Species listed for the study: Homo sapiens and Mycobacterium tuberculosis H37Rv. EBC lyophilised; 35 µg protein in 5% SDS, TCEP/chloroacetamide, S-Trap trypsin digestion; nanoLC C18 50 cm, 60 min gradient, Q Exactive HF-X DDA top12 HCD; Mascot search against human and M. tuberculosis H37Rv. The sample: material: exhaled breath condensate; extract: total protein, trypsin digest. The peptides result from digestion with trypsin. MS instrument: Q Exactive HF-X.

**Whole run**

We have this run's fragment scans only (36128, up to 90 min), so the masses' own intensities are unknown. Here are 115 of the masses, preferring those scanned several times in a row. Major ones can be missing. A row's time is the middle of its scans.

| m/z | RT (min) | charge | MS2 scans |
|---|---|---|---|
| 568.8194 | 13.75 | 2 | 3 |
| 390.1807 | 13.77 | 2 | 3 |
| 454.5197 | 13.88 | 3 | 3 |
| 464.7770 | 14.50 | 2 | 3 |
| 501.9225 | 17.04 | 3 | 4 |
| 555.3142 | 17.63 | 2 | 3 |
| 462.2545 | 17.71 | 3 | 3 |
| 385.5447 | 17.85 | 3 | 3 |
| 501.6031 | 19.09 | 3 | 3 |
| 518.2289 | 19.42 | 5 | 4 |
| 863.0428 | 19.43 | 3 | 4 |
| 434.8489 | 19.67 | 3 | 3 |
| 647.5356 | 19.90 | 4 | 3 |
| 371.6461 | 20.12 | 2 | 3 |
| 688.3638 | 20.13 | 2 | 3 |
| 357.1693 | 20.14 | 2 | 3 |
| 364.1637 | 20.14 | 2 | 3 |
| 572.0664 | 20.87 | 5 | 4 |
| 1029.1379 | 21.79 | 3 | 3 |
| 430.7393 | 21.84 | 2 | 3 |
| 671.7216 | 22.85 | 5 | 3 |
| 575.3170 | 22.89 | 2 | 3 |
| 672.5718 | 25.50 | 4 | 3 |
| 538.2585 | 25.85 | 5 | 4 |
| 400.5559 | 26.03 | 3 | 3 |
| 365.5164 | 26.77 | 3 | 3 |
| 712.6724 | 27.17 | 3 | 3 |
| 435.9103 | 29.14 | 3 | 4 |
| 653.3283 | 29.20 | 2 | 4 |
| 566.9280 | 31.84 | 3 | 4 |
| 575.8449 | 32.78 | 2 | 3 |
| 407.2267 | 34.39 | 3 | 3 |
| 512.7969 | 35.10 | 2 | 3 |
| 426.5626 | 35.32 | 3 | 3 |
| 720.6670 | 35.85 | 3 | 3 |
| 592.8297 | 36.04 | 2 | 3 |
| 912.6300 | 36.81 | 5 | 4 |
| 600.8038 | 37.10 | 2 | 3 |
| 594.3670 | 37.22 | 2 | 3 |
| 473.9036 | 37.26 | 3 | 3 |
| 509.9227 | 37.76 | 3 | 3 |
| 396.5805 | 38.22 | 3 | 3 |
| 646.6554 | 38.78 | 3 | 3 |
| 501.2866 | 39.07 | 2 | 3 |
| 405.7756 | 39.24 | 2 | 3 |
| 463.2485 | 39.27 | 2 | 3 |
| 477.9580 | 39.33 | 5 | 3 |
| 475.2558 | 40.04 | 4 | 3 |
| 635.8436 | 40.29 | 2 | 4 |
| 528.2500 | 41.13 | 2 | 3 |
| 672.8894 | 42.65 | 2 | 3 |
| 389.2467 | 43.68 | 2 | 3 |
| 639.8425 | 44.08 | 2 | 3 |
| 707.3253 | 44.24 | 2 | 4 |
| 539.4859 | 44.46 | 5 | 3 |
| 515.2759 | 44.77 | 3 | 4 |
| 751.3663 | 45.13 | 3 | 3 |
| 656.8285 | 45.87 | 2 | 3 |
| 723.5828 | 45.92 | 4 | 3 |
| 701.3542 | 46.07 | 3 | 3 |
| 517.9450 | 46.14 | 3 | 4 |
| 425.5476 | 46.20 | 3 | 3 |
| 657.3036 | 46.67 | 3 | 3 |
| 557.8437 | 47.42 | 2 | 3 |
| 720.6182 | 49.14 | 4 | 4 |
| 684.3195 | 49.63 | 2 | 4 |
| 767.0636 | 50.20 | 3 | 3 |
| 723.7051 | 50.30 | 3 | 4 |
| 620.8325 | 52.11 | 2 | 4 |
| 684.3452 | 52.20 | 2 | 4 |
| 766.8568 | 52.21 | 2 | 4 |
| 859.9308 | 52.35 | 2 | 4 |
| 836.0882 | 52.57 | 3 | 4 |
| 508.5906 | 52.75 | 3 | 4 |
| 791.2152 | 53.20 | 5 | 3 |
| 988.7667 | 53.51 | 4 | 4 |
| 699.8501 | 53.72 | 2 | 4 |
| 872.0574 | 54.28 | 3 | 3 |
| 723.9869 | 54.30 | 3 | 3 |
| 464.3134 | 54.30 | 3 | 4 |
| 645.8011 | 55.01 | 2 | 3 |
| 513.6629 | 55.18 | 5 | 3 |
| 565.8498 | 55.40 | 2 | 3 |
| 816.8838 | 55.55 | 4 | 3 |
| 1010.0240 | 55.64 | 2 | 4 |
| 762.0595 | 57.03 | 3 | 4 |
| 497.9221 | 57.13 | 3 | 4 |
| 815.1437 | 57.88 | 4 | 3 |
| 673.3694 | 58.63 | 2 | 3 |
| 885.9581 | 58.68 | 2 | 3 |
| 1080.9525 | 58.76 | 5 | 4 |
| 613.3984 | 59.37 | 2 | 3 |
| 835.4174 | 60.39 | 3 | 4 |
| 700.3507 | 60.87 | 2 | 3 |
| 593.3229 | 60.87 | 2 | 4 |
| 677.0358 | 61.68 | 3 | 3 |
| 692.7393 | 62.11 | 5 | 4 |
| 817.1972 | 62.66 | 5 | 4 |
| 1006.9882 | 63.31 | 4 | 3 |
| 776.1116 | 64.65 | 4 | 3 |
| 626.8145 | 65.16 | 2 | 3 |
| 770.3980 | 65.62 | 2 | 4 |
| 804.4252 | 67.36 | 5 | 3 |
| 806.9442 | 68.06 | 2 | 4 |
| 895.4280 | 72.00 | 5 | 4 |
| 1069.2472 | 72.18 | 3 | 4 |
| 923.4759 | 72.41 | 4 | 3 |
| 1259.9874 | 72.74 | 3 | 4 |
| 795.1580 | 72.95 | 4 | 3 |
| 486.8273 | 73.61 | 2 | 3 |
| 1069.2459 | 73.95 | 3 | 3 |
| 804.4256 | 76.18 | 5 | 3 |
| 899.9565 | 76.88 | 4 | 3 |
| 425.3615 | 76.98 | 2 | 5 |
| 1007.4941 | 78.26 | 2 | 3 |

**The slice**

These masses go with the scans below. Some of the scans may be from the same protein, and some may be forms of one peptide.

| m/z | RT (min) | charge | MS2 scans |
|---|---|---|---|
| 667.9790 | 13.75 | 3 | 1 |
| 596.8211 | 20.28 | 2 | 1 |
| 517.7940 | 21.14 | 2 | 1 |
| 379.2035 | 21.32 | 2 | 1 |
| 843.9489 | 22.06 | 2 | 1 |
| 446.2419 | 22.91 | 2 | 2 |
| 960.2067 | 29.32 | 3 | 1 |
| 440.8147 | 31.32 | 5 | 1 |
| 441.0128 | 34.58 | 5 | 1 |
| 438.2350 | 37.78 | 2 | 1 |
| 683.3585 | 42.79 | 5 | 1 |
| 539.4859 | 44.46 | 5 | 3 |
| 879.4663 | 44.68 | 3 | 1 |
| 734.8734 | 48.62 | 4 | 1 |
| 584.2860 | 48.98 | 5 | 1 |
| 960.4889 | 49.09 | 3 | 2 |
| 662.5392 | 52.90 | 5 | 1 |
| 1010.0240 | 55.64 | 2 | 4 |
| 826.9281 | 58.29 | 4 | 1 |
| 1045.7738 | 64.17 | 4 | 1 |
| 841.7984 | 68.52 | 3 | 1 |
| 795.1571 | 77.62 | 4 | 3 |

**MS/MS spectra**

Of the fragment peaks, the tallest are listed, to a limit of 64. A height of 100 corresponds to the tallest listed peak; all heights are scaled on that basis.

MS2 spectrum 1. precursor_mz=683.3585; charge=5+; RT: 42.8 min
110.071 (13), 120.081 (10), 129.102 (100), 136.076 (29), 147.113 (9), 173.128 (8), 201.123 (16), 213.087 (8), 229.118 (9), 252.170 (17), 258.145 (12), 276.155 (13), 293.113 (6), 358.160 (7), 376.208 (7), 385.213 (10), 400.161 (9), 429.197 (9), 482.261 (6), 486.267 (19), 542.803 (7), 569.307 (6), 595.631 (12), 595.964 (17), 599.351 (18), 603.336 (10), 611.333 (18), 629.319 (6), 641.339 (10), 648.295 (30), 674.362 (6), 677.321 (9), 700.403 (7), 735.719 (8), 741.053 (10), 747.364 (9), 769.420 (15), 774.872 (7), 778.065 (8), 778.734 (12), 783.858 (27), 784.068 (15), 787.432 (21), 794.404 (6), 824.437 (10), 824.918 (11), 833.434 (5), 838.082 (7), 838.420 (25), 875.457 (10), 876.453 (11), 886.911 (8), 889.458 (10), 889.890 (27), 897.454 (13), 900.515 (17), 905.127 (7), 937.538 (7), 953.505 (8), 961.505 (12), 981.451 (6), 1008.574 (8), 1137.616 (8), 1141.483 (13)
Ranking:
1) RTEVLTSLYEEAVKEDNTIHW(+15.99)TRPQKPR - 25%
2) RTEVLTSLYEEAVKEDNTIHWTRP(+15.99)QKPR - 5%
3) RTEVLTSLYEEAVKEDNTIHWTRPQKP(+15.99)R - 5%
These differ only in where the modification sits.
Fragment ions for the leading candidate: {"110.07": "imm H", "136.08": "imm Y", "385.21": "b7-H2O 2+", "429.20": "internal-EEAV", "486.27": "b4", "542.80": "y8 2+", "599.35": "b5", "611.33": "y9 2+", "641.34": "y15 3+", "674.36": "y16 3+", "700.40": "b6", "741.05": "y18 3+", "769.42": "b7-H2O", "784.07": "y19 3+", "787.43": "b7", "838.42": "y20 3+", "897.45": "y14 2+", "900.52": "b8", "905.13": "y22 3+", "961.51": "y15 2+"}

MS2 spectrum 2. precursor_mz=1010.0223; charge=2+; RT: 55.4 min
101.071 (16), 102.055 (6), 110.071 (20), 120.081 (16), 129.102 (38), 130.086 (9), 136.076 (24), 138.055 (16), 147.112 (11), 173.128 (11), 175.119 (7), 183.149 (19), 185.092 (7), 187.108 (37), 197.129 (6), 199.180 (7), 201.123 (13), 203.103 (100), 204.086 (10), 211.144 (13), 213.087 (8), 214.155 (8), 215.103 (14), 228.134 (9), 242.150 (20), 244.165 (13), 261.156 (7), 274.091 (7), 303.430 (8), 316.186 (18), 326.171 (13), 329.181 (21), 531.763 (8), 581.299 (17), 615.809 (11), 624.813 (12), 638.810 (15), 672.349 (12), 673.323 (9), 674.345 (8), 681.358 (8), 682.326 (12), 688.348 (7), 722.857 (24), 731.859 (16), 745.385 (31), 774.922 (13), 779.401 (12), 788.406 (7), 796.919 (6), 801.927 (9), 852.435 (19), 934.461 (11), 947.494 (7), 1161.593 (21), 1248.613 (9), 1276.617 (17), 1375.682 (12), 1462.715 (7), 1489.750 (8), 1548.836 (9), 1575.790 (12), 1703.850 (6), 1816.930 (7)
Ranking:
1) DVPDHKELNLDVSIQLPS - 99%
Fragment ions: {"101.07": "imm Q", "102.06": "imm E", "110.07": "imm H", "173.13": "internal-SI-CO", "183.15": "internal-LP-CO", "185.09": "y2-H2O", "187.11": "a2", "197.13": "internal-VP", "201.12": "internal-SI", "203.10": "y2", "211.14": "internal-LP", "213.09": "internal-PD", "214.16": "internal-IQ-CO", "215.10": "b2", "228.13": "internal-LN", "242.15": "internal-IQ", "316.19": "y3", "329.18": "internal-SIQ", "581.30": "b10 2+", "638.81": "b11 2+", "688.35": "b12 2+", "722.86": "b13-H2O 2+", "731.86": "b13 2+", "779.40": "b14-H2O 2+", "788.41": "b14 2+", "852.44": "b15 2+", "934.46": "b8", "1161.59": "b10", "1248.61": "a11", "1276.62": "b11", "1375.68": "b12", "1462.72": "b13", "1575.79": "b14", "1703.85": "b15", "1816.93": "b16"}

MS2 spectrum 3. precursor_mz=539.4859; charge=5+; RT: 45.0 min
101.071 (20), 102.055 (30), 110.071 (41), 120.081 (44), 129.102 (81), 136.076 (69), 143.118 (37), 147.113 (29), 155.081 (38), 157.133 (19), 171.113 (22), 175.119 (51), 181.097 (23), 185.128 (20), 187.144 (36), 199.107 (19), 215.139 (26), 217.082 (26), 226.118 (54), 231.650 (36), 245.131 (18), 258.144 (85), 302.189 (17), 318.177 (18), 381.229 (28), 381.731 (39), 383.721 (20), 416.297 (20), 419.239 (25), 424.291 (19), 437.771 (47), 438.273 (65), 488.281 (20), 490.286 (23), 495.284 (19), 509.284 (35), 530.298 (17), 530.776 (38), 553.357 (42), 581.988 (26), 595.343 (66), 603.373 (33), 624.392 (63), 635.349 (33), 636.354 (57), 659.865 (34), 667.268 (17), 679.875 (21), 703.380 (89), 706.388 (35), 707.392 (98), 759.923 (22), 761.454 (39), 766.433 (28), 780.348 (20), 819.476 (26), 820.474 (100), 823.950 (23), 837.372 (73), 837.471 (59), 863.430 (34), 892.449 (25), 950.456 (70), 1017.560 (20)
Ranking:
1) AVEH(+57.02)LDDLPGALSELSDLHAHKLR - 50%
2) AVE(+57.02)HLDDLPGALSELSDLHAHKLR - 15%
These differ only in where the modification sits.
Fragment ions for the leading candidate: {"102.06": "imm E", "110.07": "imm H", "143.12": "a2", "171.11": "b2", "175.12": "y1", "226.12": "internal-PGA", "381.23": "y6 2+", "416.30": "y3", "437.77": "y7 2+", "495.28": "y8 2+", "553.36": "y4", "581.99": "y16 3+", "595.34": "y10 2+", "624.39": "y5", "659.87": "y11 2+", "703.38": "y12 2+", "759.92": "y13 2+", "761.45": "y6", "823.95": "y15 2+", "837.37": "b7", "950.46": "b8"}

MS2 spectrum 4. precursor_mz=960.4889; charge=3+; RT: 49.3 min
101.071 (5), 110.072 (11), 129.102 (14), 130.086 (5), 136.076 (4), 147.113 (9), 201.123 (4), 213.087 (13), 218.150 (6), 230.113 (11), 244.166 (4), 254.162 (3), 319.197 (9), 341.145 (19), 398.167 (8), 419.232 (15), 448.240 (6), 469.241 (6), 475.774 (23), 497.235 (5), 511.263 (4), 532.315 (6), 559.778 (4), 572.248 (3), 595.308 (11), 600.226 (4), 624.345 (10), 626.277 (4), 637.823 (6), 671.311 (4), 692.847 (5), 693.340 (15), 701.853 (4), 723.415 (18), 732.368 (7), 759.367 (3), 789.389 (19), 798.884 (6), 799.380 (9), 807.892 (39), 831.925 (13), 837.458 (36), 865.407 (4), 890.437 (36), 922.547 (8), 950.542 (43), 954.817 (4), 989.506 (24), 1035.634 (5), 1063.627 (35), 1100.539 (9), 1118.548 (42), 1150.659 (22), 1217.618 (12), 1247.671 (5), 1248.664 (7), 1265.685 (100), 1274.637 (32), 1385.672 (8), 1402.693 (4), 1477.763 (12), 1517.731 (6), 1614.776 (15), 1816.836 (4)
Ranking:
1) RPQELVNLLSDPDQGVEVTGHFETAK - 99%
Fragment ions: {"101.07": "imm Q", "110.07": "imm H", "129.10": "y1-H2O", "130.09": "y1-NH3", "147.11": "y1", "201.12": "y2-NH3", "213.09": "internal-DP", "218.15": "y2", "254.16": "b2", "319.20": "y3", "341.15": "internal-PDQ", "398.17": "internal-PDQG", "419.23": "b7 2+", "448.24": "y4", "475.77": "b8 2+", "497.24": "internal-PDQGV", "511.26": "b4", "532.32": "b9 2+", "559.78": "y10 2+", "595.31": "y5", "624.35": "b5", "626.28": "internal-PDQGVE", "637.82": "y12 2+", "692.85": "y13-H2O 2+", "693.34": "y13-NH3 2+", "701.85": "y13 2+", "723.42": "b6", "732.37": "y6", "759.37": "y14 2+", "789.39": "y7", "798.88": "y15-H2O 2+", "799.38": "y15-NH3 2+", "807.89": "y15 2+", "831.93": "b15 2+", "837.46": "b7", "865.41": "y16 2+", "890.44": "y8", "922.55": "a8", "950.54": "b8", "954.82": "prec-NH3 3+", "989.51": "y9", "1035.63": "a9", "1063.63": "b9", "1100.54": "y10-H2O", "1118.55": "y10", "1150.66": "b10", "1217.62": "y11", "1247.67": "b11-H2O", "1248.66": "b11-NH3", "1265.69": "b11", "1274.64": "y12", "1385.67": "y13-NH3", "1402.69": "y13", "1477.76": "b13", "1517.73": "y14", "1614.78": "y15", "1816.84": "y17"}

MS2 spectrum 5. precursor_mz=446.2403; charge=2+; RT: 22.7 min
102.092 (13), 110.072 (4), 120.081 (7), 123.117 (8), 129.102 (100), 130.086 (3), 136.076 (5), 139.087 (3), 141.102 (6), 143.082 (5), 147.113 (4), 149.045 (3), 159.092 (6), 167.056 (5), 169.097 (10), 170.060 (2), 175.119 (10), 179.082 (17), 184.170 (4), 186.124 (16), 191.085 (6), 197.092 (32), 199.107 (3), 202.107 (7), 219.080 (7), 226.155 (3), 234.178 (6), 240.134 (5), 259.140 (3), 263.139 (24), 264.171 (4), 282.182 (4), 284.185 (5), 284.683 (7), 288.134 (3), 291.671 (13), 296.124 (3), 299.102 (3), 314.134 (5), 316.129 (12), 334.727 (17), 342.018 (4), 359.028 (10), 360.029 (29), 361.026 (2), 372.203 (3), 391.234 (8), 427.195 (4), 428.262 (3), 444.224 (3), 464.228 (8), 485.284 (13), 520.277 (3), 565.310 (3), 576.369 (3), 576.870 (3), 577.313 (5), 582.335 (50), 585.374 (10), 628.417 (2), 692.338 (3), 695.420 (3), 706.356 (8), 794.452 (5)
Ranking:
1) GKWEKPF - 35%
Fragment ions: {"120.08": "imm F", "159.09": "imm W", "169.10": "b2-NH3", "186.12": "b2", "263.14": "y2", "372.20": "b3", "391.23": "y3", "520.28": "y4", "706.36": "y5"}

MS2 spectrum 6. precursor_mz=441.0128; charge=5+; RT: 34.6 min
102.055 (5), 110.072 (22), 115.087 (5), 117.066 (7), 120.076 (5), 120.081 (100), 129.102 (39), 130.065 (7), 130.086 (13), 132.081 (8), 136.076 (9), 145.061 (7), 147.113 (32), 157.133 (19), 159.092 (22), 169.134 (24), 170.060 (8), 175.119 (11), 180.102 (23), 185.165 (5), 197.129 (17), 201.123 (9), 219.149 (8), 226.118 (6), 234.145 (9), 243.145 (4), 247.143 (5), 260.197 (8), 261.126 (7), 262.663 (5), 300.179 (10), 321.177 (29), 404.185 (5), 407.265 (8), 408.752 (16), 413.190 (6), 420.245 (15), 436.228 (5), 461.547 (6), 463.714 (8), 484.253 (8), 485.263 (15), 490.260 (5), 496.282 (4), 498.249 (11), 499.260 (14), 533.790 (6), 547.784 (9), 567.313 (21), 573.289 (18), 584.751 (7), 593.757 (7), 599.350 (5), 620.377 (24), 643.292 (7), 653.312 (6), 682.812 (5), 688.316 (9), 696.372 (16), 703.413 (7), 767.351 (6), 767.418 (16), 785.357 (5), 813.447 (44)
Ranking:
1) GSWVNKFPVEMTHN(+0.98)HNFR - 98%
Fragment ions: {"102.06": "imm E", "110.07": "imm H", "117.07": "a2", "120.08": "imm F", "145.06": "b2", "159.09": "imm W", "175.12": "y1", "413.19": "y6 2+", "436.23": "y3", "461.55": "y11 3+", "463.71": "y7 2+", "573.29": "y4", "584.75": "y9-H2O 2+", "593.76": "y9 2+", "643.29": "y10 2+", "682.81": "y11-H2O 2+", "688.32": "y5"}

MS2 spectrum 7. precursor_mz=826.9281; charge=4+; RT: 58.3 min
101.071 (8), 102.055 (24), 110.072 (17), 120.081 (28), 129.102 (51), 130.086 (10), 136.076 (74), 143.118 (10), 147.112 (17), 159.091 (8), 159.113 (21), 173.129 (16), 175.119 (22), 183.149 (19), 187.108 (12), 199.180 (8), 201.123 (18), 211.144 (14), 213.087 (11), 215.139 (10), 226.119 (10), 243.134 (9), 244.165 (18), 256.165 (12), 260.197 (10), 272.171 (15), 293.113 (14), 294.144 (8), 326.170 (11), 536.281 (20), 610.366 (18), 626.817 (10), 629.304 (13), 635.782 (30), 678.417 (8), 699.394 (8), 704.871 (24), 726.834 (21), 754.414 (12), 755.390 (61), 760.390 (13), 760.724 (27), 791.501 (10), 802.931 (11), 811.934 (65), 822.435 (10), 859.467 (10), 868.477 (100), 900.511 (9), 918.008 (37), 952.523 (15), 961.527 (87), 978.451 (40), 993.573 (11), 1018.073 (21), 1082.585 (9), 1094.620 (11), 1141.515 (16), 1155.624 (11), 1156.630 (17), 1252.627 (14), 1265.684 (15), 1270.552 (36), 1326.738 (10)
Ranking:
1) IGHLDPDTEYEISVLLTRPGEGGTGSPGPALR - 90%
Protein: Receptor-type tyrosine-protein phosphatase mu (PTPRM, P28827)
Fragment ions: {"102.06": "imm E", "110.07": "imm H", "136.08": "imm Y", "143.12": "a2", "159.11": "internal-SV-CO", "173.13": "internal-IS-CO", "175.12": "y1", "187.11": "internal-SV", "201.12": "internal-IS", "213.09": "internal-DP", "215.14": "internal-LT", "226.12": "internal-GPA", "243.13": "internal-EI", "293.11": "internal-EY", "326.17": "internal-LDP", "536.28": "b5", "610.37": "y6", "626.82": "y14 2+", "635.78": "b11 2+", "704.87": "y15 2+", "726.83": "b13-H2O 2+", "754.41": "y8", "755.39": "y16 2+", "802.93": "y17-H2O 2+", "811.93": "y17 2+", "859.47": "y18-H2O 2+", "868.48": "y18 2+", "918.01": "y19 2+", "952.52": "y20-H2O 2+", "961.53": "y20 2+", "978.45": "b9", "1018.07": "y21 2+", "1082.59": "y22 2+", "1141.52": "b10", "1252.63": "y14", "1270.55": "b11"}

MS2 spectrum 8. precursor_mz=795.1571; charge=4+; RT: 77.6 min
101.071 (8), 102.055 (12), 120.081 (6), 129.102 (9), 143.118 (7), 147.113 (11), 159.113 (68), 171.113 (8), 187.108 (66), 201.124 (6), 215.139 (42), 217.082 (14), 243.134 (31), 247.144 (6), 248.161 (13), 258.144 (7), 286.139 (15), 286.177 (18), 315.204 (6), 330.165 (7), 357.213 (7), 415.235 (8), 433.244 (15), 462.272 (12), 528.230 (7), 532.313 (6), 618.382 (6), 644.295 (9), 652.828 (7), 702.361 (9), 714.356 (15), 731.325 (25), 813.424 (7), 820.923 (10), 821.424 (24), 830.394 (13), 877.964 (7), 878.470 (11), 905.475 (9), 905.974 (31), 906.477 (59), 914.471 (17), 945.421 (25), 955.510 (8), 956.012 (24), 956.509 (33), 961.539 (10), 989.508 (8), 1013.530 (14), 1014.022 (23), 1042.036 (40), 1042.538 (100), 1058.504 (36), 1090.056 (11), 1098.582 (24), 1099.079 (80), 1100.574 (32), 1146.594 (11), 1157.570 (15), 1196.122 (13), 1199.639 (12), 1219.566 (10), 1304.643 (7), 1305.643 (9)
Ranking:
1) LESEETVVLEAHGGQGTIQVSVTVHDFPAK - 90%
Fragment ions: {"101.07": "imm Q", "102.06": "imm E", "120.08": "imm F", "129.10": "y1-H2O", "147.11": "y1", "201.12": "y2-NH3", "215.14": "a2", "243.13": "b2", "315.20": "y3", "330.17": "b3", "462.27": "y4", "714.36": "y6", "813.42": "y7", "914.47": "y8", "989.51": "y19 2+", "1013.53": "y9", "1100.57": "y10", "1199.64": "y11"}
Likely co-fragmented peptide: SVVFVIDVSGSMHGR (2+), giving b2 187.11, b3 286.18, b4 433.24, b5 532.31, y6 644.30, y7 731.33, y8 830.39, y9 945.42, y10 1058.50, y11 1157.57, y12 1304.64

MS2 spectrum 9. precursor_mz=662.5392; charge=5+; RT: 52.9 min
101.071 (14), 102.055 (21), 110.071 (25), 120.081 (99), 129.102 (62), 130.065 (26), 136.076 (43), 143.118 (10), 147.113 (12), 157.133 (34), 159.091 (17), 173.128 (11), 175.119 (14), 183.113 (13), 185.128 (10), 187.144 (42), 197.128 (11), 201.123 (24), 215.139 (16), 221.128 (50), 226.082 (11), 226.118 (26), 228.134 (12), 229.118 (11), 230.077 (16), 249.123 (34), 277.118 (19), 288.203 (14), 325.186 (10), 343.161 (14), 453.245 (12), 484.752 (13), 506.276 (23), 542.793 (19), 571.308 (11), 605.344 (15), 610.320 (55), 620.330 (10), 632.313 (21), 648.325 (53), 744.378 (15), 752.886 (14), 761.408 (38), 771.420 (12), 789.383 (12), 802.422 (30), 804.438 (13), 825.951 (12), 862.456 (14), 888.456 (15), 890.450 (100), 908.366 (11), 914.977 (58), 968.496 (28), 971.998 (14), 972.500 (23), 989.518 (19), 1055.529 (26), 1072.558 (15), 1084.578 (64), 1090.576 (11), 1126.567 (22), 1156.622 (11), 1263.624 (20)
Ranking:
1) ARFSWIEVTFENPQVQIHASPEHVVMTR - 99%
Fragment ions: {"101.07": "imm Q", "102.06": "imm E", "110.07": "imm H", "120.08": "imm F", "159.09": "imm W", "173.13": "internal-VT-CO", "175.12": "y1", "183.11": "internal-VT-H2O", "201.12": "internal-VT", "221.13": "internal-TF-CO", "226.12": "internal-PQ", "228.13": "internal-QV", "229.12": "internal-EV", "249.12": "internal-TF", "277.12": "internal-FE", "325.19": "internal-PQV", "453.25": "internal-PQVQ", "484.75": "y8 2+", "506.28": "y4", "605.34": "y5", "610.32": "y16 3+", "620.33": "a5", "632.31": "y11 2+", "648.33": "b5", "744.38": "b6-NH3", "752.89": "y13 2+", "761.41": "b6", "789.38": "b13 2+", "802.42": "y14 2+", "862.46": "a7", "890.45": "b7", "914.98": "y16 2+", "968.50": "y8", "972.00": "y17 2+", "972.50": "b8-NH3", "989.52": "b8", "1055.53": "y9", "1072.56": "b9-H2O", "1090.58": "b9", "1126.57": "y10", "1263.62": "y11"}

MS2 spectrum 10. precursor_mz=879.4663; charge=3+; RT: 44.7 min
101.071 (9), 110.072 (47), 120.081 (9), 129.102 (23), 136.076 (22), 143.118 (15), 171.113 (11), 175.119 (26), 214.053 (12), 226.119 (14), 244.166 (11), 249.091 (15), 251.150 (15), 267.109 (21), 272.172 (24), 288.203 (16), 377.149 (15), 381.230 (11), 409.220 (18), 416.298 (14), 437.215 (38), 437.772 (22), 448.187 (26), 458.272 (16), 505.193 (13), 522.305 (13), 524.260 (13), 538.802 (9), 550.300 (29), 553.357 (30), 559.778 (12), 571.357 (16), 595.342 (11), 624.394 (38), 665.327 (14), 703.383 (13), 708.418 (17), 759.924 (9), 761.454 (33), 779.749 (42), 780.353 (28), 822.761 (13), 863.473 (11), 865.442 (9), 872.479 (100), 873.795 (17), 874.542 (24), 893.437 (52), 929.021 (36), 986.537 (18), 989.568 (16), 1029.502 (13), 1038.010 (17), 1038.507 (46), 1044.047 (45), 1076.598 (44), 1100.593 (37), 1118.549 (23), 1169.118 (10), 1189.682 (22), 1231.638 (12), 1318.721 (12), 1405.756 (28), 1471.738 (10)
Ranking:
1) AVEHLDDLPGALSELSDLHAHKLR - 99%
Fragment ions: {"110.07": "imm H", "143.12": "a2", "171.11": "b2", "175.12": "y1", "226.12": "internal-PGA", "251.15": "internal-HL", "267.11": "internal-EH", "288.20": "y2", "381.23": "y6 2+", "409.22": "a4", "416.30": "y3", "437.22": "b4", "437.77": "y7 2+", "522.31": "a5", "524.26": "b10 2+", "538.80": "y9 2+", "550.30": "b5", "553.36": "y4", "559.78": "b11 2+", "595.34": "y10 2+", "624.39": "y5", "665.33": "b6", "703.38": "y12 2+", "759.92": "y13 2+", "761.45": "y6", "779.75": "y21 3+", "780.35": "b7", "822.76": "y22 3+", "863.47": "y16-H2O 2+", "865.44": "a8", "872.48": "y16 2+", "873.80": "prec-NH3 3+", "874.54": "y7", "893.44": "b8", "929.02": "y17 2+", "986.54": "y18 2+", "989.57": "y8", "1029.50": "b10-H2O", "1044.05": "y19 2+", "1076.60": "y9", "1100.59": "y20 2+", "1118.55": "b11", "1169.12": "y21 2+", "1189.68": "y10", "1231.64": "b12", "1318.72": "y11", "1405.76": "y12"}

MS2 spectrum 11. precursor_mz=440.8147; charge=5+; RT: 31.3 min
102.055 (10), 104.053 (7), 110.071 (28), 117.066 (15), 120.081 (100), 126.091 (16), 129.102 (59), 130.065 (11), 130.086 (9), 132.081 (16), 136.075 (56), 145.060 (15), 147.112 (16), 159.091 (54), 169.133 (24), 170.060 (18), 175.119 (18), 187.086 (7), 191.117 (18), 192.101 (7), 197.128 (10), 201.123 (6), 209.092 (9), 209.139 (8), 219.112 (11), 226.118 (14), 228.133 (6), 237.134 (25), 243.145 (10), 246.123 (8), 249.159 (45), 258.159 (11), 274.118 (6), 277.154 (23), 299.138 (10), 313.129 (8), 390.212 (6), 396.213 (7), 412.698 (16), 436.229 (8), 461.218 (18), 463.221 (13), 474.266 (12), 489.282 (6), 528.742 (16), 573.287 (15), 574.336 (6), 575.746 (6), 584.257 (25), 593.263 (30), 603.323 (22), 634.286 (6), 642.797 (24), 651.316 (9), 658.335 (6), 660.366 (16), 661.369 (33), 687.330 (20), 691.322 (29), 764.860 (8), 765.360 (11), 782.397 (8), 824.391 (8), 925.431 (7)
Relative to scan 6, the neutral mass is about 0.99 Da lighter. The peaks in common include that scan's b2, y1, y3 and y4. Shifted by that mass, divided by the ion's charge: scan 6's y5 to 687.33, y6 2+ to 412.70, y7 2+ to 463.22, y9 2+ to 593.26, y10 2+ to 642.80.
Ranking:
1) GSWVNKFPVEMTHNHNFR - 99%
Fragment ions: {"102.06": "imm E", "104.05": "imm M", "110.07": "imm H", "117.07": "a2", "120.08": "imm F", "145.06": "b2", "159.09": "imm W", "169.13": "internal-PV-CO", "175.12": "y1", "197.13": "internal-PV", "243.15": "internal-NK", "246.12": "internal-SW-CO", "274.12": "internal-SW", "313.13": "b3-H2O", "390.21": "internal-NKF", "412.70": "y6 2+", "436.23": "y3", "461.22": "y11 3+", "463.22": "y7 2+", "489.28": "internal-VNKF", "528.74": "y8 2+", "573.29": "y4", "584.26": "y9-H2O 2+", "593.26": "y9 2+", "634.29": "y10-NH3 2+", "642.80": "y10 2+", "687.33": "y5", "691.32": "y11 2+", "764.86": "y12 2+", "765.36": "y12 2+ 13C", "824.39": "y6", "925.43": "y7"}

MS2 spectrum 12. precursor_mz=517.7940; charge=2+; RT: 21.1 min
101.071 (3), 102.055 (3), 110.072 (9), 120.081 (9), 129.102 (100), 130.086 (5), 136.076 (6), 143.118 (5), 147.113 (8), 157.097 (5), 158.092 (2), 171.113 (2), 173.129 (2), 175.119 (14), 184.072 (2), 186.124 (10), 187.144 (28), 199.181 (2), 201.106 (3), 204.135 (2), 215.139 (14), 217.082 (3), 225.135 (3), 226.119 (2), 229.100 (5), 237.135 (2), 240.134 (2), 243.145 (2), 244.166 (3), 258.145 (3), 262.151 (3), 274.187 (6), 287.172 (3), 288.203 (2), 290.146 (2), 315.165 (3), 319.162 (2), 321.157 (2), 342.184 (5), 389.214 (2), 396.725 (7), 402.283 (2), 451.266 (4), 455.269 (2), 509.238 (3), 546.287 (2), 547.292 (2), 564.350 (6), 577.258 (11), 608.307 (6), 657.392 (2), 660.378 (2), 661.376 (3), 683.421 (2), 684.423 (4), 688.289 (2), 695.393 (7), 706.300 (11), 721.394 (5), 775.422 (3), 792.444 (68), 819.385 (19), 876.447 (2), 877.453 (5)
Ranking:
1) GGKPMIIYR - 99%
Fragment ions: {"136.08": "imm Y", "158.09": "y1-NH3", "175.12": "y1", "225.14": "b3-H2O", "226.12": "b3-NH3", "243.15": "b3", "321.16": "y2-NH3", "342.18": "internal-PMI", "396.73": "y6 2+", "451.27": "y3", "455.27": "internal-PMII", "564.35": "y4", "695.39": "y5", "775.42": "y6-NH3", "792.44": "y6"}

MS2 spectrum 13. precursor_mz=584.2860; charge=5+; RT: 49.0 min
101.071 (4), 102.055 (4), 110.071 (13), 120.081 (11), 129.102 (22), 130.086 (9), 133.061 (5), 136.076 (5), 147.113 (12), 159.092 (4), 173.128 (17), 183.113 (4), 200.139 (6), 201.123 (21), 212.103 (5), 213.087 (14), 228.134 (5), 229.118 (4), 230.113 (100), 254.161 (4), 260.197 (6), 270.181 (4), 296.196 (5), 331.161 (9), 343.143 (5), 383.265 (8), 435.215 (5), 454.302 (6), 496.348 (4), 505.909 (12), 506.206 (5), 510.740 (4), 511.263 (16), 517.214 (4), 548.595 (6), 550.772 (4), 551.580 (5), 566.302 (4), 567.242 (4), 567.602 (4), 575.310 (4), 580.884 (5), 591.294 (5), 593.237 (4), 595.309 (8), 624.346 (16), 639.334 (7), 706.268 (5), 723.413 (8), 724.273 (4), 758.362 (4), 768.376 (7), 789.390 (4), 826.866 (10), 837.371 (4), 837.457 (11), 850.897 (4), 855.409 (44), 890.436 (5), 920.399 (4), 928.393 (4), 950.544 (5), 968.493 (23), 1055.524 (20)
Relative to scan 4, this peptide measures about 37.95 Da heavier. Shared peaks include scan 4's b5, b6, b7, b8, y1, y5, y7 and y8. Moved by the same mass, divided by the ion's charge: that scan's b15 2+ to 850.90, y15 2+ to 826.87.
Ranking:
1) RPQELVNLLSDPDQGVEVTGHFETAK with a calcium ion in place of two protons (+37.947 Da); the site is not settled - 90%
Fragment ions: {"101.07": "imm Q", "102.06": "imm E", "110.07": "imm H", "120.08": "imm F", "129.10": "y1-H2O", "130.09": "y1-NH3", "147.11": "y1", "200.14": "y2-H2O", "201.12": "y2-NH3", "254.16": "b2", "511.26": "b4", "550.77": "y10-H2O 2+", "551.58": "y15 3+", "580.88": "prec-NH3 5+", "595.31": "y5", "624.35": "b5", "723.41": "b6", "758.36": "b13 2+", "789.39": "y7", "826.87": "y15 2+", "837.46": "b7", "850.90": "b15 2+", "890.44": "y8", "950.54": "b8"}

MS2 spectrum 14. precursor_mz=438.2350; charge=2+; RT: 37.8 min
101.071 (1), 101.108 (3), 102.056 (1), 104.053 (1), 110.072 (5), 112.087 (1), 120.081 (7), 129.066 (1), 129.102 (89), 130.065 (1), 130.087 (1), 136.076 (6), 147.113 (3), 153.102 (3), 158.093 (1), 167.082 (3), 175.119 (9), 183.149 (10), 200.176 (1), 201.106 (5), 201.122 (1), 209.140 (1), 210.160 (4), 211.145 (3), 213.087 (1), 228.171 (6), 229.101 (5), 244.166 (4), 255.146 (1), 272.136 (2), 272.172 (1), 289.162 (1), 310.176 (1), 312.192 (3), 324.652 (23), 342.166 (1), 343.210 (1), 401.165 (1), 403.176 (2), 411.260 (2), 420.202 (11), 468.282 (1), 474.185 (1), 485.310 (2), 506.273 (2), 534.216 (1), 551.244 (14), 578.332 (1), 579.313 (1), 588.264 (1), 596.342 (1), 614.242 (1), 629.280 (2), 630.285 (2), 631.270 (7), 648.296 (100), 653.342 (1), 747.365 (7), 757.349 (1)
Ranking:
1) KVPMMNR - 99%
Fragment ions: {"101.11": "a1", "104.05": "imm M", "112.09": "imm R-NH3", "158.09": "y1-NH3", "175.12": "y1", "200.18": "a2", "201.11": "internal-PM-CO", "210.16": "b2-H2O", "211.15": "b2-NH3", "228.17": "b2", "229.10": "internal-PM", "272.14": "y2-NH3", "289.16": "y2", "324.65": "y5 2+", "403.18": "y3-NH3", "420.20": "y3", "474.19": "internal-PMMN", "534.22": "y4-NH3", "551.24": "y4", "631.27": "y5-NH3", "648.30": "y5", "747.37": "y6"}

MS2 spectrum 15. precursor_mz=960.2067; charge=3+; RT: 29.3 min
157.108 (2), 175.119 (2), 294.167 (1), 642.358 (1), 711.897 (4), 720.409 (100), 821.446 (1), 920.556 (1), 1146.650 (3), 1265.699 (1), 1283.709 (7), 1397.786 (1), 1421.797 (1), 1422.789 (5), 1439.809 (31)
Ranking: unknown

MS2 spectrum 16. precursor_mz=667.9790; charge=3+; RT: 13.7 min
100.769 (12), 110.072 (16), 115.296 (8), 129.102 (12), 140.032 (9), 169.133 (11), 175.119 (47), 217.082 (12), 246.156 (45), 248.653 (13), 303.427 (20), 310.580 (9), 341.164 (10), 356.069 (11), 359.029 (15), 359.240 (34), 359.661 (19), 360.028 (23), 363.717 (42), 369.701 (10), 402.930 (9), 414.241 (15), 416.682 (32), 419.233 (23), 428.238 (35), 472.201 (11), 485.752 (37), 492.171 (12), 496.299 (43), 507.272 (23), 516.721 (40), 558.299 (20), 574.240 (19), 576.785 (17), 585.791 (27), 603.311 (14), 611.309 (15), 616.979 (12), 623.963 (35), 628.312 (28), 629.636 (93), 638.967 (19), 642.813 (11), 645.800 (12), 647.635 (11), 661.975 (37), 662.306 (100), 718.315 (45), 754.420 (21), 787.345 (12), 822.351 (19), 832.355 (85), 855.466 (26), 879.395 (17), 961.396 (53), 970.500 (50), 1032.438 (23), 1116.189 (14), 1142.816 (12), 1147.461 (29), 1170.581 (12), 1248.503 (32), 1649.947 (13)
Ranking:
1) DGTRKPVTDAENC(+119.00)HLAR - 90%
Fragment ions: {"110.07": "imm H", "175.12": "y1", "217.08": "internal-TD", "246.16": "y2", "248.65": "y4 2+", "359.24": "y3", "359.66": "y5 2+", "416.68": "y6 2+", "419.23": "b8-H2O 2+", "428.24": "b8 2+", "472.20": "y7-H2O 2+", "485.75": "b9 2+", "496.30": "y4", "516.72": "y8 2+", "558.30": "b5", "574.24": "y9 2+", "576.79": "b11-H2O 2+", "585.79": "b11 2+", "629.64": "y16 3+", "642.81": "b12 2+", "661.98": "prec-H2O 3+", "662.31": "prec-NH3 3+", "718.32": "y5", "754.42": "b7", "822.35": "b14 2+", "832.36": "y6", "855.47": "b8", "961.40": "y7", "970.50": "b9", "1032.44": "y8", "1147.46": "y9", "1170.58": "b11", "1248.50": "y10"}

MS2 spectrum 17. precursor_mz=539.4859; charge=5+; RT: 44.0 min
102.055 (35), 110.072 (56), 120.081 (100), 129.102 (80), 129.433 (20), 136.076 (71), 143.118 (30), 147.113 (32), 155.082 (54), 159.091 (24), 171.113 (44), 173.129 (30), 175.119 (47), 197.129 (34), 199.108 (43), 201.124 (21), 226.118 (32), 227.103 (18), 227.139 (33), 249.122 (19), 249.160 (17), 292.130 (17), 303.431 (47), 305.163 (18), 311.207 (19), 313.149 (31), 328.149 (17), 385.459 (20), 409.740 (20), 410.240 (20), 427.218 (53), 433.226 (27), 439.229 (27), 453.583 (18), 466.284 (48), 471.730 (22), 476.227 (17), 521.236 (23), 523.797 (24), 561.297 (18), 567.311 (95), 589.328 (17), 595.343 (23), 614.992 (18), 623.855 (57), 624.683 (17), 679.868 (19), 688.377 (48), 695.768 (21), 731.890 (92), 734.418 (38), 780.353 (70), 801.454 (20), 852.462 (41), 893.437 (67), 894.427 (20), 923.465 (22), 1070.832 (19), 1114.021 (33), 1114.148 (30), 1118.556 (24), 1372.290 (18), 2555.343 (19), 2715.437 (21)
Ranking:
1) AVEHLDDLPGALSELSDLHAHK(+57.02)LR - 25%
2) AVEHLDDLPGALSELSDLHAH(+57.02)KLR - 25%
3) AVEHLDDLPGALSELSDLH(+57.02)AHKLR - 25%
These differ only in where the modification sits.
Fragment ions for the leading candidate: {"102.06": "imm E", "110.07": "imm H", "143.12": "a2", "171.11": "b2", "175.12": "y1", "226.12": "internal-PGA", "409.74": "y6 2+", "410.24": "y6 2+ 13C", "466.28": "y7 2+", "523.80": "y8 2+", "567.31": "y9 2+", "623.86": "y10 2+", "679.87": "y11-NH3 2+", "688.38": "y11 2+", "731.89": "y12 2+", "780.35": "b7", "801.45": "y6-NH3", "852.46": "y15 2+", "893.44": "b8", "1118.56": "b11"}

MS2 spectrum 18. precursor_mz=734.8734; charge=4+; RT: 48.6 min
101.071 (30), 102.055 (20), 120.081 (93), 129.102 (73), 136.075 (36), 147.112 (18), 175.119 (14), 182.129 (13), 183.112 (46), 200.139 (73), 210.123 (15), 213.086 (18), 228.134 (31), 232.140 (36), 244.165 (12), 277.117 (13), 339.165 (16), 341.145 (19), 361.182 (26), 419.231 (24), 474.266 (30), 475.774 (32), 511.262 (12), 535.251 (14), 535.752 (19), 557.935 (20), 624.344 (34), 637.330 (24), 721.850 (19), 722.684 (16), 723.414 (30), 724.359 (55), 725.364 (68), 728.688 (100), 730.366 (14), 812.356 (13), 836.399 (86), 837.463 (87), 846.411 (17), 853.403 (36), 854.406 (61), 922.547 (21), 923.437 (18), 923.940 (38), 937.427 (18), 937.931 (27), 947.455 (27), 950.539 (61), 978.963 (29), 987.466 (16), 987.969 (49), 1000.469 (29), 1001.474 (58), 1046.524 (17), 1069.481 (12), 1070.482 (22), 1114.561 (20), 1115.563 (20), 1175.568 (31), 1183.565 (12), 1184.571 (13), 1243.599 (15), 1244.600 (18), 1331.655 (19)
Compared with scan 4, the neutral mass is about 57.02 Da heavier. Shared peaks include scan 4's b4, b5, b6, b7, b7 2+, b8, b8 2+ and y1. Moved by the same mass: that scan's y7 to 846.41, y8 to 947.46, y9 to 1046.52, y10 to 1175.57, y12 to 1331.66.
Ranking:
1) RPQELVNLLSDPDQGVEVTGH(+57.02)FETAK - 55%
2) RPQELVNLLSDPDQGVEVTGHFE(+57.02)TAK - 15%
These differ only in where the modification sits.
Fragment ions for the leading candidate: {"101.07": "imm Q", "102.06": "imm E", "120.08": "imm F", "129.10": "y1-H2O", "147.11": "y1", "200.14": "y2-H2O", "341.15": "internal-PDQ", "419.23": "b7 2+", "475.77": "b8 2+", "511.26": "b4", "557.94": "y15 3+", "624.34": "b5", "721.85": "y13-NH3 2+", "723.41": "b6", "730.37": "y13 2+", "836.40": "y15 2+", "837.46": "b7", "846.41": "y7", "922.55": "a8", "937.43": "y17 2+", "937.93": "y17 2+ 13C", "947.46": "y8", "950.54": "b8", "1046.52": "y9", "1175.57": "y10", "1331.66": "y12"}

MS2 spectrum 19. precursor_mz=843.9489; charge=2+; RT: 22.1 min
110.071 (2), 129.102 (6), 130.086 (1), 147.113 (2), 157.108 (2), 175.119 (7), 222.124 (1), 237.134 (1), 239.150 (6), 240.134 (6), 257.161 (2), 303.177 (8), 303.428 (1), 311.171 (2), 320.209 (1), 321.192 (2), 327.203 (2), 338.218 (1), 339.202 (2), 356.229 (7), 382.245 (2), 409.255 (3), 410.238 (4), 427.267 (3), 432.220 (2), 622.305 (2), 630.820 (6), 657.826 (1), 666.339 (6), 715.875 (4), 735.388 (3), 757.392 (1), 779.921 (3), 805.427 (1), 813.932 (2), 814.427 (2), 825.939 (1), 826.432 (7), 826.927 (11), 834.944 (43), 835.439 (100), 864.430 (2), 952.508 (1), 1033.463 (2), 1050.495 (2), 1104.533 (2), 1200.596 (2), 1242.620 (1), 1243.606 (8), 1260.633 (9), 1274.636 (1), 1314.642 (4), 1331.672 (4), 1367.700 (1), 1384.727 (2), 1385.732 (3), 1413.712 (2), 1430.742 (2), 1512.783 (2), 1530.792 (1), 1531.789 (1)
Ranking:
1) QKVAPLGEEFREGAR - 99%
Fragment ions: {"157.11": "y1-H2O", "175.12": "y1", "239.15": "b2-H2O", "240.13": "b2-NH3", "257.16": "b2", "303.18": "y3", "338.22": "b3-H2O", "339.20": "b3-NH3", "356.23": "b3", "409.26": "b4-H2O", "410.24": "b4-NH3", "427.27": "b4", "432.22": "y4", "622.31": "y11-NH3 2+", "630.82": "y11 2+", "657.83": "y12-NH3 2+", "666.34": "y12 2+", "715.88": "y13 2+", "735.39": "y6", "779.92": "y14 2+", "834.94": "prec-H2O 2+", "835.44": "prec-NH3 2+", "864.43": "y7", "952.51": "b9", "1033.46": "y9-NH3", "1050.50": "y9", "1242.62": "y11-H2O", "1243.61": "y11-NH3", "1260.63": "y11", "1314.64": "y12-NH3", "1331.67": "y12", "1367.70": "b12-NH3", "1384.73": "b12", "1385.73": "b12 13C", "1413.71": "y13-NH3", "1430.74": "y13", "1512.78": "b14"}

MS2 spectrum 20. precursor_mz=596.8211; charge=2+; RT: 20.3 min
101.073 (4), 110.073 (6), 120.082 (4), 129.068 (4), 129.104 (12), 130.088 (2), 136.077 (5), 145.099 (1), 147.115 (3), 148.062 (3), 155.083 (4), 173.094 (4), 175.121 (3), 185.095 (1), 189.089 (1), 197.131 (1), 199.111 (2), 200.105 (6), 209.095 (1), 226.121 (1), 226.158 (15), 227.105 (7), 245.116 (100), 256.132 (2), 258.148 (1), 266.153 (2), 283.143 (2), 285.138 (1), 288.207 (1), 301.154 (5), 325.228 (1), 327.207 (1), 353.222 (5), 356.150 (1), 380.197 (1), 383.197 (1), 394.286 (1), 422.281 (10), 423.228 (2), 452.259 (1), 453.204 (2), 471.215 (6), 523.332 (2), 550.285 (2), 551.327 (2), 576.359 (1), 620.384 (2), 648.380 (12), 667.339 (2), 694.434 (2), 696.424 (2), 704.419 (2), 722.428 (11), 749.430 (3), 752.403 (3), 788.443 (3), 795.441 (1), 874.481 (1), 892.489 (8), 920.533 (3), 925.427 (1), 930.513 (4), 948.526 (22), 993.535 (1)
Ranking:
1) GAATPKPVPEPE - 90%
Protein: Receptor-type tyrosine-protein phosphatase mu (PTPRM, P28827)
Fragment ions: {"101.07": "a2", "129.07": "b2", "145.10": "internal-AT-CO", "148.06": "y1", "155.08": "internal-AT-H2O", "173.09": "internal-AT", "197.13": "internal-PV", "199.11": "internal-TP", "200.11": "b3", "226.16": "internal-PK", "227.11": "y2-H2O", "245.12": "y2", "283.14": "b4-H2O", "301.15": "b4", "325.23": "internal-KPV", "327.21": "internal-TPK", "356.15": "y3-H2O", "380.20": "b5-H2O", "422.28": "internal-PKPV", "423.23": "internal-PVPE", "453.20": "y4-H2O", "471.22": "y4", "648.38": "internal-PKPVPE", "667.34": "y6", "694.43": "a8", "704.42": "b8-H2O", "722.43": "b8", "795.44": "y7", "874.48": "y8-H2O", "892.49": "y8", "920.53": "a10", "930.51": "b10-H2O", "948.53": "b10", "993.54": "y9"}

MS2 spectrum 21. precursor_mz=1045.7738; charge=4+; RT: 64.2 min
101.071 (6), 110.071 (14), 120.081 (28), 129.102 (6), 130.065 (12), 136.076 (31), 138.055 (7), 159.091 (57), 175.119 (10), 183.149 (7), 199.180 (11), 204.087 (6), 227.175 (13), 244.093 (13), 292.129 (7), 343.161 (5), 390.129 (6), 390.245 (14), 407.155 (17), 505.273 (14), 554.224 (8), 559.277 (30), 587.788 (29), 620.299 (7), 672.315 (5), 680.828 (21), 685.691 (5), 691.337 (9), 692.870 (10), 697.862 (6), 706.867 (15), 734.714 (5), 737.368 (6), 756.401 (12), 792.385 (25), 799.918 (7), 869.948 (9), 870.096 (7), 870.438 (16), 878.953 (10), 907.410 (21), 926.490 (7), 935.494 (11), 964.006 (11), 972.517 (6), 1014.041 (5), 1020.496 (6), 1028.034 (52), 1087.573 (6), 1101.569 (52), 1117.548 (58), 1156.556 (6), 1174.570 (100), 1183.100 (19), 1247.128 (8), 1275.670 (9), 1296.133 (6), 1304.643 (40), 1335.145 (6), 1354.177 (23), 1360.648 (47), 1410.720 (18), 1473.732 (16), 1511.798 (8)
Ranking:
1) LLLQNTDRFSSHVSGTLGQFYQDVLWGPLDTADDSKR - 99%
Fragment ions: {"101.07": "imm Q", "110.07": "imm H", "120.08": "imm F", "136.08": "imm Y", "159.09": "imm W", "175.12": "y1", "199.18": "a2", "227.18": "b2", "244.09": "internal-QD", "292.13": "internal-YQ", "343.16": "internal-QDV", "390.25": "y3", "407.16": "internal-YQD", "505.27": "y4", "554.22": "internal-FYQD", "559.28": "y10 2+", "587.79": "y11 2+", "620.30": "y5", "672.32": "y12-NH3 2+", "680.83": "y12 2+", "685.69": "b19 3+", "691.34": "y6", "697.86": "b12-H2O 2+", "706.87": "b12 2+", "734.71": "b20 3+", "737.37": "y13 2+", "756.40": "b13 2+", "792.39": "y7", "799.92": "b14 2+", "869.95": "b16-H2O 2+", "870.10": "b23 3+", "870.44": "b16-NH3 2+", "878.95": "b16 2+", "907.41": "y8", "926.49": "b17-H2O 2+", "935.49": "b17 2+", "964.01": "b18 2+", "1020.50": "y9", "1028.03": "b19 2+", "1101.57": "b20 2+", "1117.55": "y10", "1156.56": "y11-H2O", "1174.57": "y11", "1183.10": "b21 2+", "1247.13": "b22 2+", "1275.67": "b11", "1296.13": "b23-NH3 2+", "1304.64": "b23 2+", "1335.15": "y24 2+", "1354.18": "b24 2+", "1360.65": "y12", "1410.72": "b25 2+", "1473.73": "y13", "1511.80": "b13"}

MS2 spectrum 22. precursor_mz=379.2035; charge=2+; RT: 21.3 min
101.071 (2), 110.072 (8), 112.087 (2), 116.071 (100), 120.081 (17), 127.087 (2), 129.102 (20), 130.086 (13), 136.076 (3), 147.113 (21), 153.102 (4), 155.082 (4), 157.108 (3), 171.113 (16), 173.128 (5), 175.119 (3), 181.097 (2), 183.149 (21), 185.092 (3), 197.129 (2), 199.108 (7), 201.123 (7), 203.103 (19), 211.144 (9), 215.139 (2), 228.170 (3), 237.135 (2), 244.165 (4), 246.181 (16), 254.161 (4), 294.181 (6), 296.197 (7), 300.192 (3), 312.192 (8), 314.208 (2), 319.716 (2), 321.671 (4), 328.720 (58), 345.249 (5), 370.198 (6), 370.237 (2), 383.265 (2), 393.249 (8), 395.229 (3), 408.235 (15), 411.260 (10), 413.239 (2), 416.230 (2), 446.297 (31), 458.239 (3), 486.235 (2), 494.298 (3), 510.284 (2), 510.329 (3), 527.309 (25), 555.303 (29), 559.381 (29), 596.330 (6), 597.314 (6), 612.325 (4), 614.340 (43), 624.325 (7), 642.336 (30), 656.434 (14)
Ranking:
1) RPPGFSP - 85%
Fragment ions: {"112.09": "imm R-NH3", "116.07": "y1", "120.08": "imm F", "185.09": "y2-H2O", "203.10": "y2", "237.14": "b2-NH3", "254.16": "b2", "321.67": "b6 2+", "370.20": "prec-H2O 2+", "408.24": "b4", "486.24": "y5-H2O", "527.31": "a5", "555.30": "b5", "614.34": "a6", "624.33": "b6-H2O", "642.34": "b6"}

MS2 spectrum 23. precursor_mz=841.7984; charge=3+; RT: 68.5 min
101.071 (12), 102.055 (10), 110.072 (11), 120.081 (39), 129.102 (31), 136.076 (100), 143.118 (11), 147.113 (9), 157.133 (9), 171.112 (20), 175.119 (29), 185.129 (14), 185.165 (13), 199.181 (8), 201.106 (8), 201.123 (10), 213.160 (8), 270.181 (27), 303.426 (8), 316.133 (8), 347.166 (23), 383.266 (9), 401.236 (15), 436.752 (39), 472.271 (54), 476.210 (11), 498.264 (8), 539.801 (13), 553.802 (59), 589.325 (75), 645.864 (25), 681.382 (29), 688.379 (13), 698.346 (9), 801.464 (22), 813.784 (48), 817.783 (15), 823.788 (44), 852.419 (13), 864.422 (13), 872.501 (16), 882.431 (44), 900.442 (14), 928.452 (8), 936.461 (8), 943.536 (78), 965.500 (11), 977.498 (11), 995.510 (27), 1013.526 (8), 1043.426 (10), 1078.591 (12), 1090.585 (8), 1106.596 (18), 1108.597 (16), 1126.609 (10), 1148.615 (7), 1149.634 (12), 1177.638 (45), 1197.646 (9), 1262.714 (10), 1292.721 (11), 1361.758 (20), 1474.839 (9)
Ranking:
1) RPYTVAIAAYALALLGK(+162.05)LEGDR - 85%
Fragment ions: {"102.06": "imm E", "136.08": "imm Y", "143.12": "internal-VA-CO", "157.13": "internal-AI-CO", "171.11": "internal-VA", "175.12": "y1", "185.13": "internal-AI", "201.12": "internal-TV", "347.17": "y3", "401.24": "b7 2+", "436.75": "b8 2+", "472.27": "b9 2+", "476.21": "y4", "553.80": "b10 2+", "589.33": "b11 2+", "645.86": "b12 2+", "681.38": "b13 2+", "688.38": "b6", "801.46": "b7", "872.50": "b8", "936.46": "y7", "943.54": "b9", "1106.60": "b10", "1126.61": "y20-H2O 2+", "1149.63": "a11", "1177.64": "b11", "1361.76": "b13", "1474.84": "b14"}

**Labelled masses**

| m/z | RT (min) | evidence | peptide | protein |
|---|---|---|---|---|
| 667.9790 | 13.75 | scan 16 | DGTRKPVTDAENC(+119.00)HLAR | - |
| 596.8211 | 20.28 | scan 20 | GAATPKPVPEPE | PTPRM |
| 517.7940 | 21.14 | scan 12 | GGKPMIIYR | - |
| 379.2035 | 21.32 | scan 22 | RPPGFSP | - |
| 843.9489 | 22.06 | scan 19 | QKVAPLGEEFREGAR | - |
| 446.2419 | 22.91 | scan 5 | GKWEKPF (only a guess) | - |
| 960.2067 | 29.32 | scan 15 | unknown | - |
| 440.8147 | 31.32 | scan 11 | GSWVNKFPVEMTHNHNFR | - |
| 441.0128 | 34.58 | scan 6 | GSWVNKFPVEMTHN(+0.98)HNFR | - |
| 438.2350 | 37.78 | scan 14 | KVPMMNR | - |
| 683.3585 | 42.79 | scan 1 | RTEVLTSLYEEAVKEDNTIHW(+15.99)TRPQKPR (only a guess) | - |
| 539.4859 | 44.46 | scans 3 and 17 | AVEH(+57.02)LDDLPGALSELSDLHAHKLR (uncertain) | - |
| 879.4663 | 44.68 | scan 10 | AVEHLDDLPGALSELSDLHAHKLR | - |
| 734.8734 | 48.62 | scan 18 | RPQELVNLLSDPDQGVEVTGH(+57.02)FETAK (uncertain) | - |
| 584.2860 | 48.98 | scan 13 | RPQELVNLLSDPDQGVEVTGHFETAK, carrying a calcium ion in place of two protons (+37.947 Da) at an undetermined site | - |
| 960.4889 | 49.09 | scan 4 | RPQELVNLLSDPDQGVEVTGHFETAK | - |
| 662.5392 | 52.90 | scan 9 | ARFSWIEVTFENPQVQIHASPEHVVMTR | - |
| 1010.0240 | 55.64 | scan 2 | DVPDHKELNLDVSIQLPS | - |
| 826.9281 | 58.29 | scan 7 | IGHLDPDTEYEISVLLTRPGEGGTGSPGPALR | PTPRM |
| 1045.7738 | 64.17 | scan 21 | LLLQNTDRFSSHVSGTLGQFYQDVLWGPLDTADDSKR | - |
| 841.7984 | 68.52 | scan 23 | RPYTVAIAAYALALLGK(+162.05)LEGDR | - |
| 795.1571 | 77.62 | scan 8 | LESEETVVLEAHGGQGTIQVSVTVHDFPAK | - |

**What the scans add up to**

- Scans 7 and 20: 2 peptides of Receptor-type tyrosine-protein phosphatase mu (PTPRM, P28827). These scans cover residues 340-371 and 723-734 of its 1452 residues.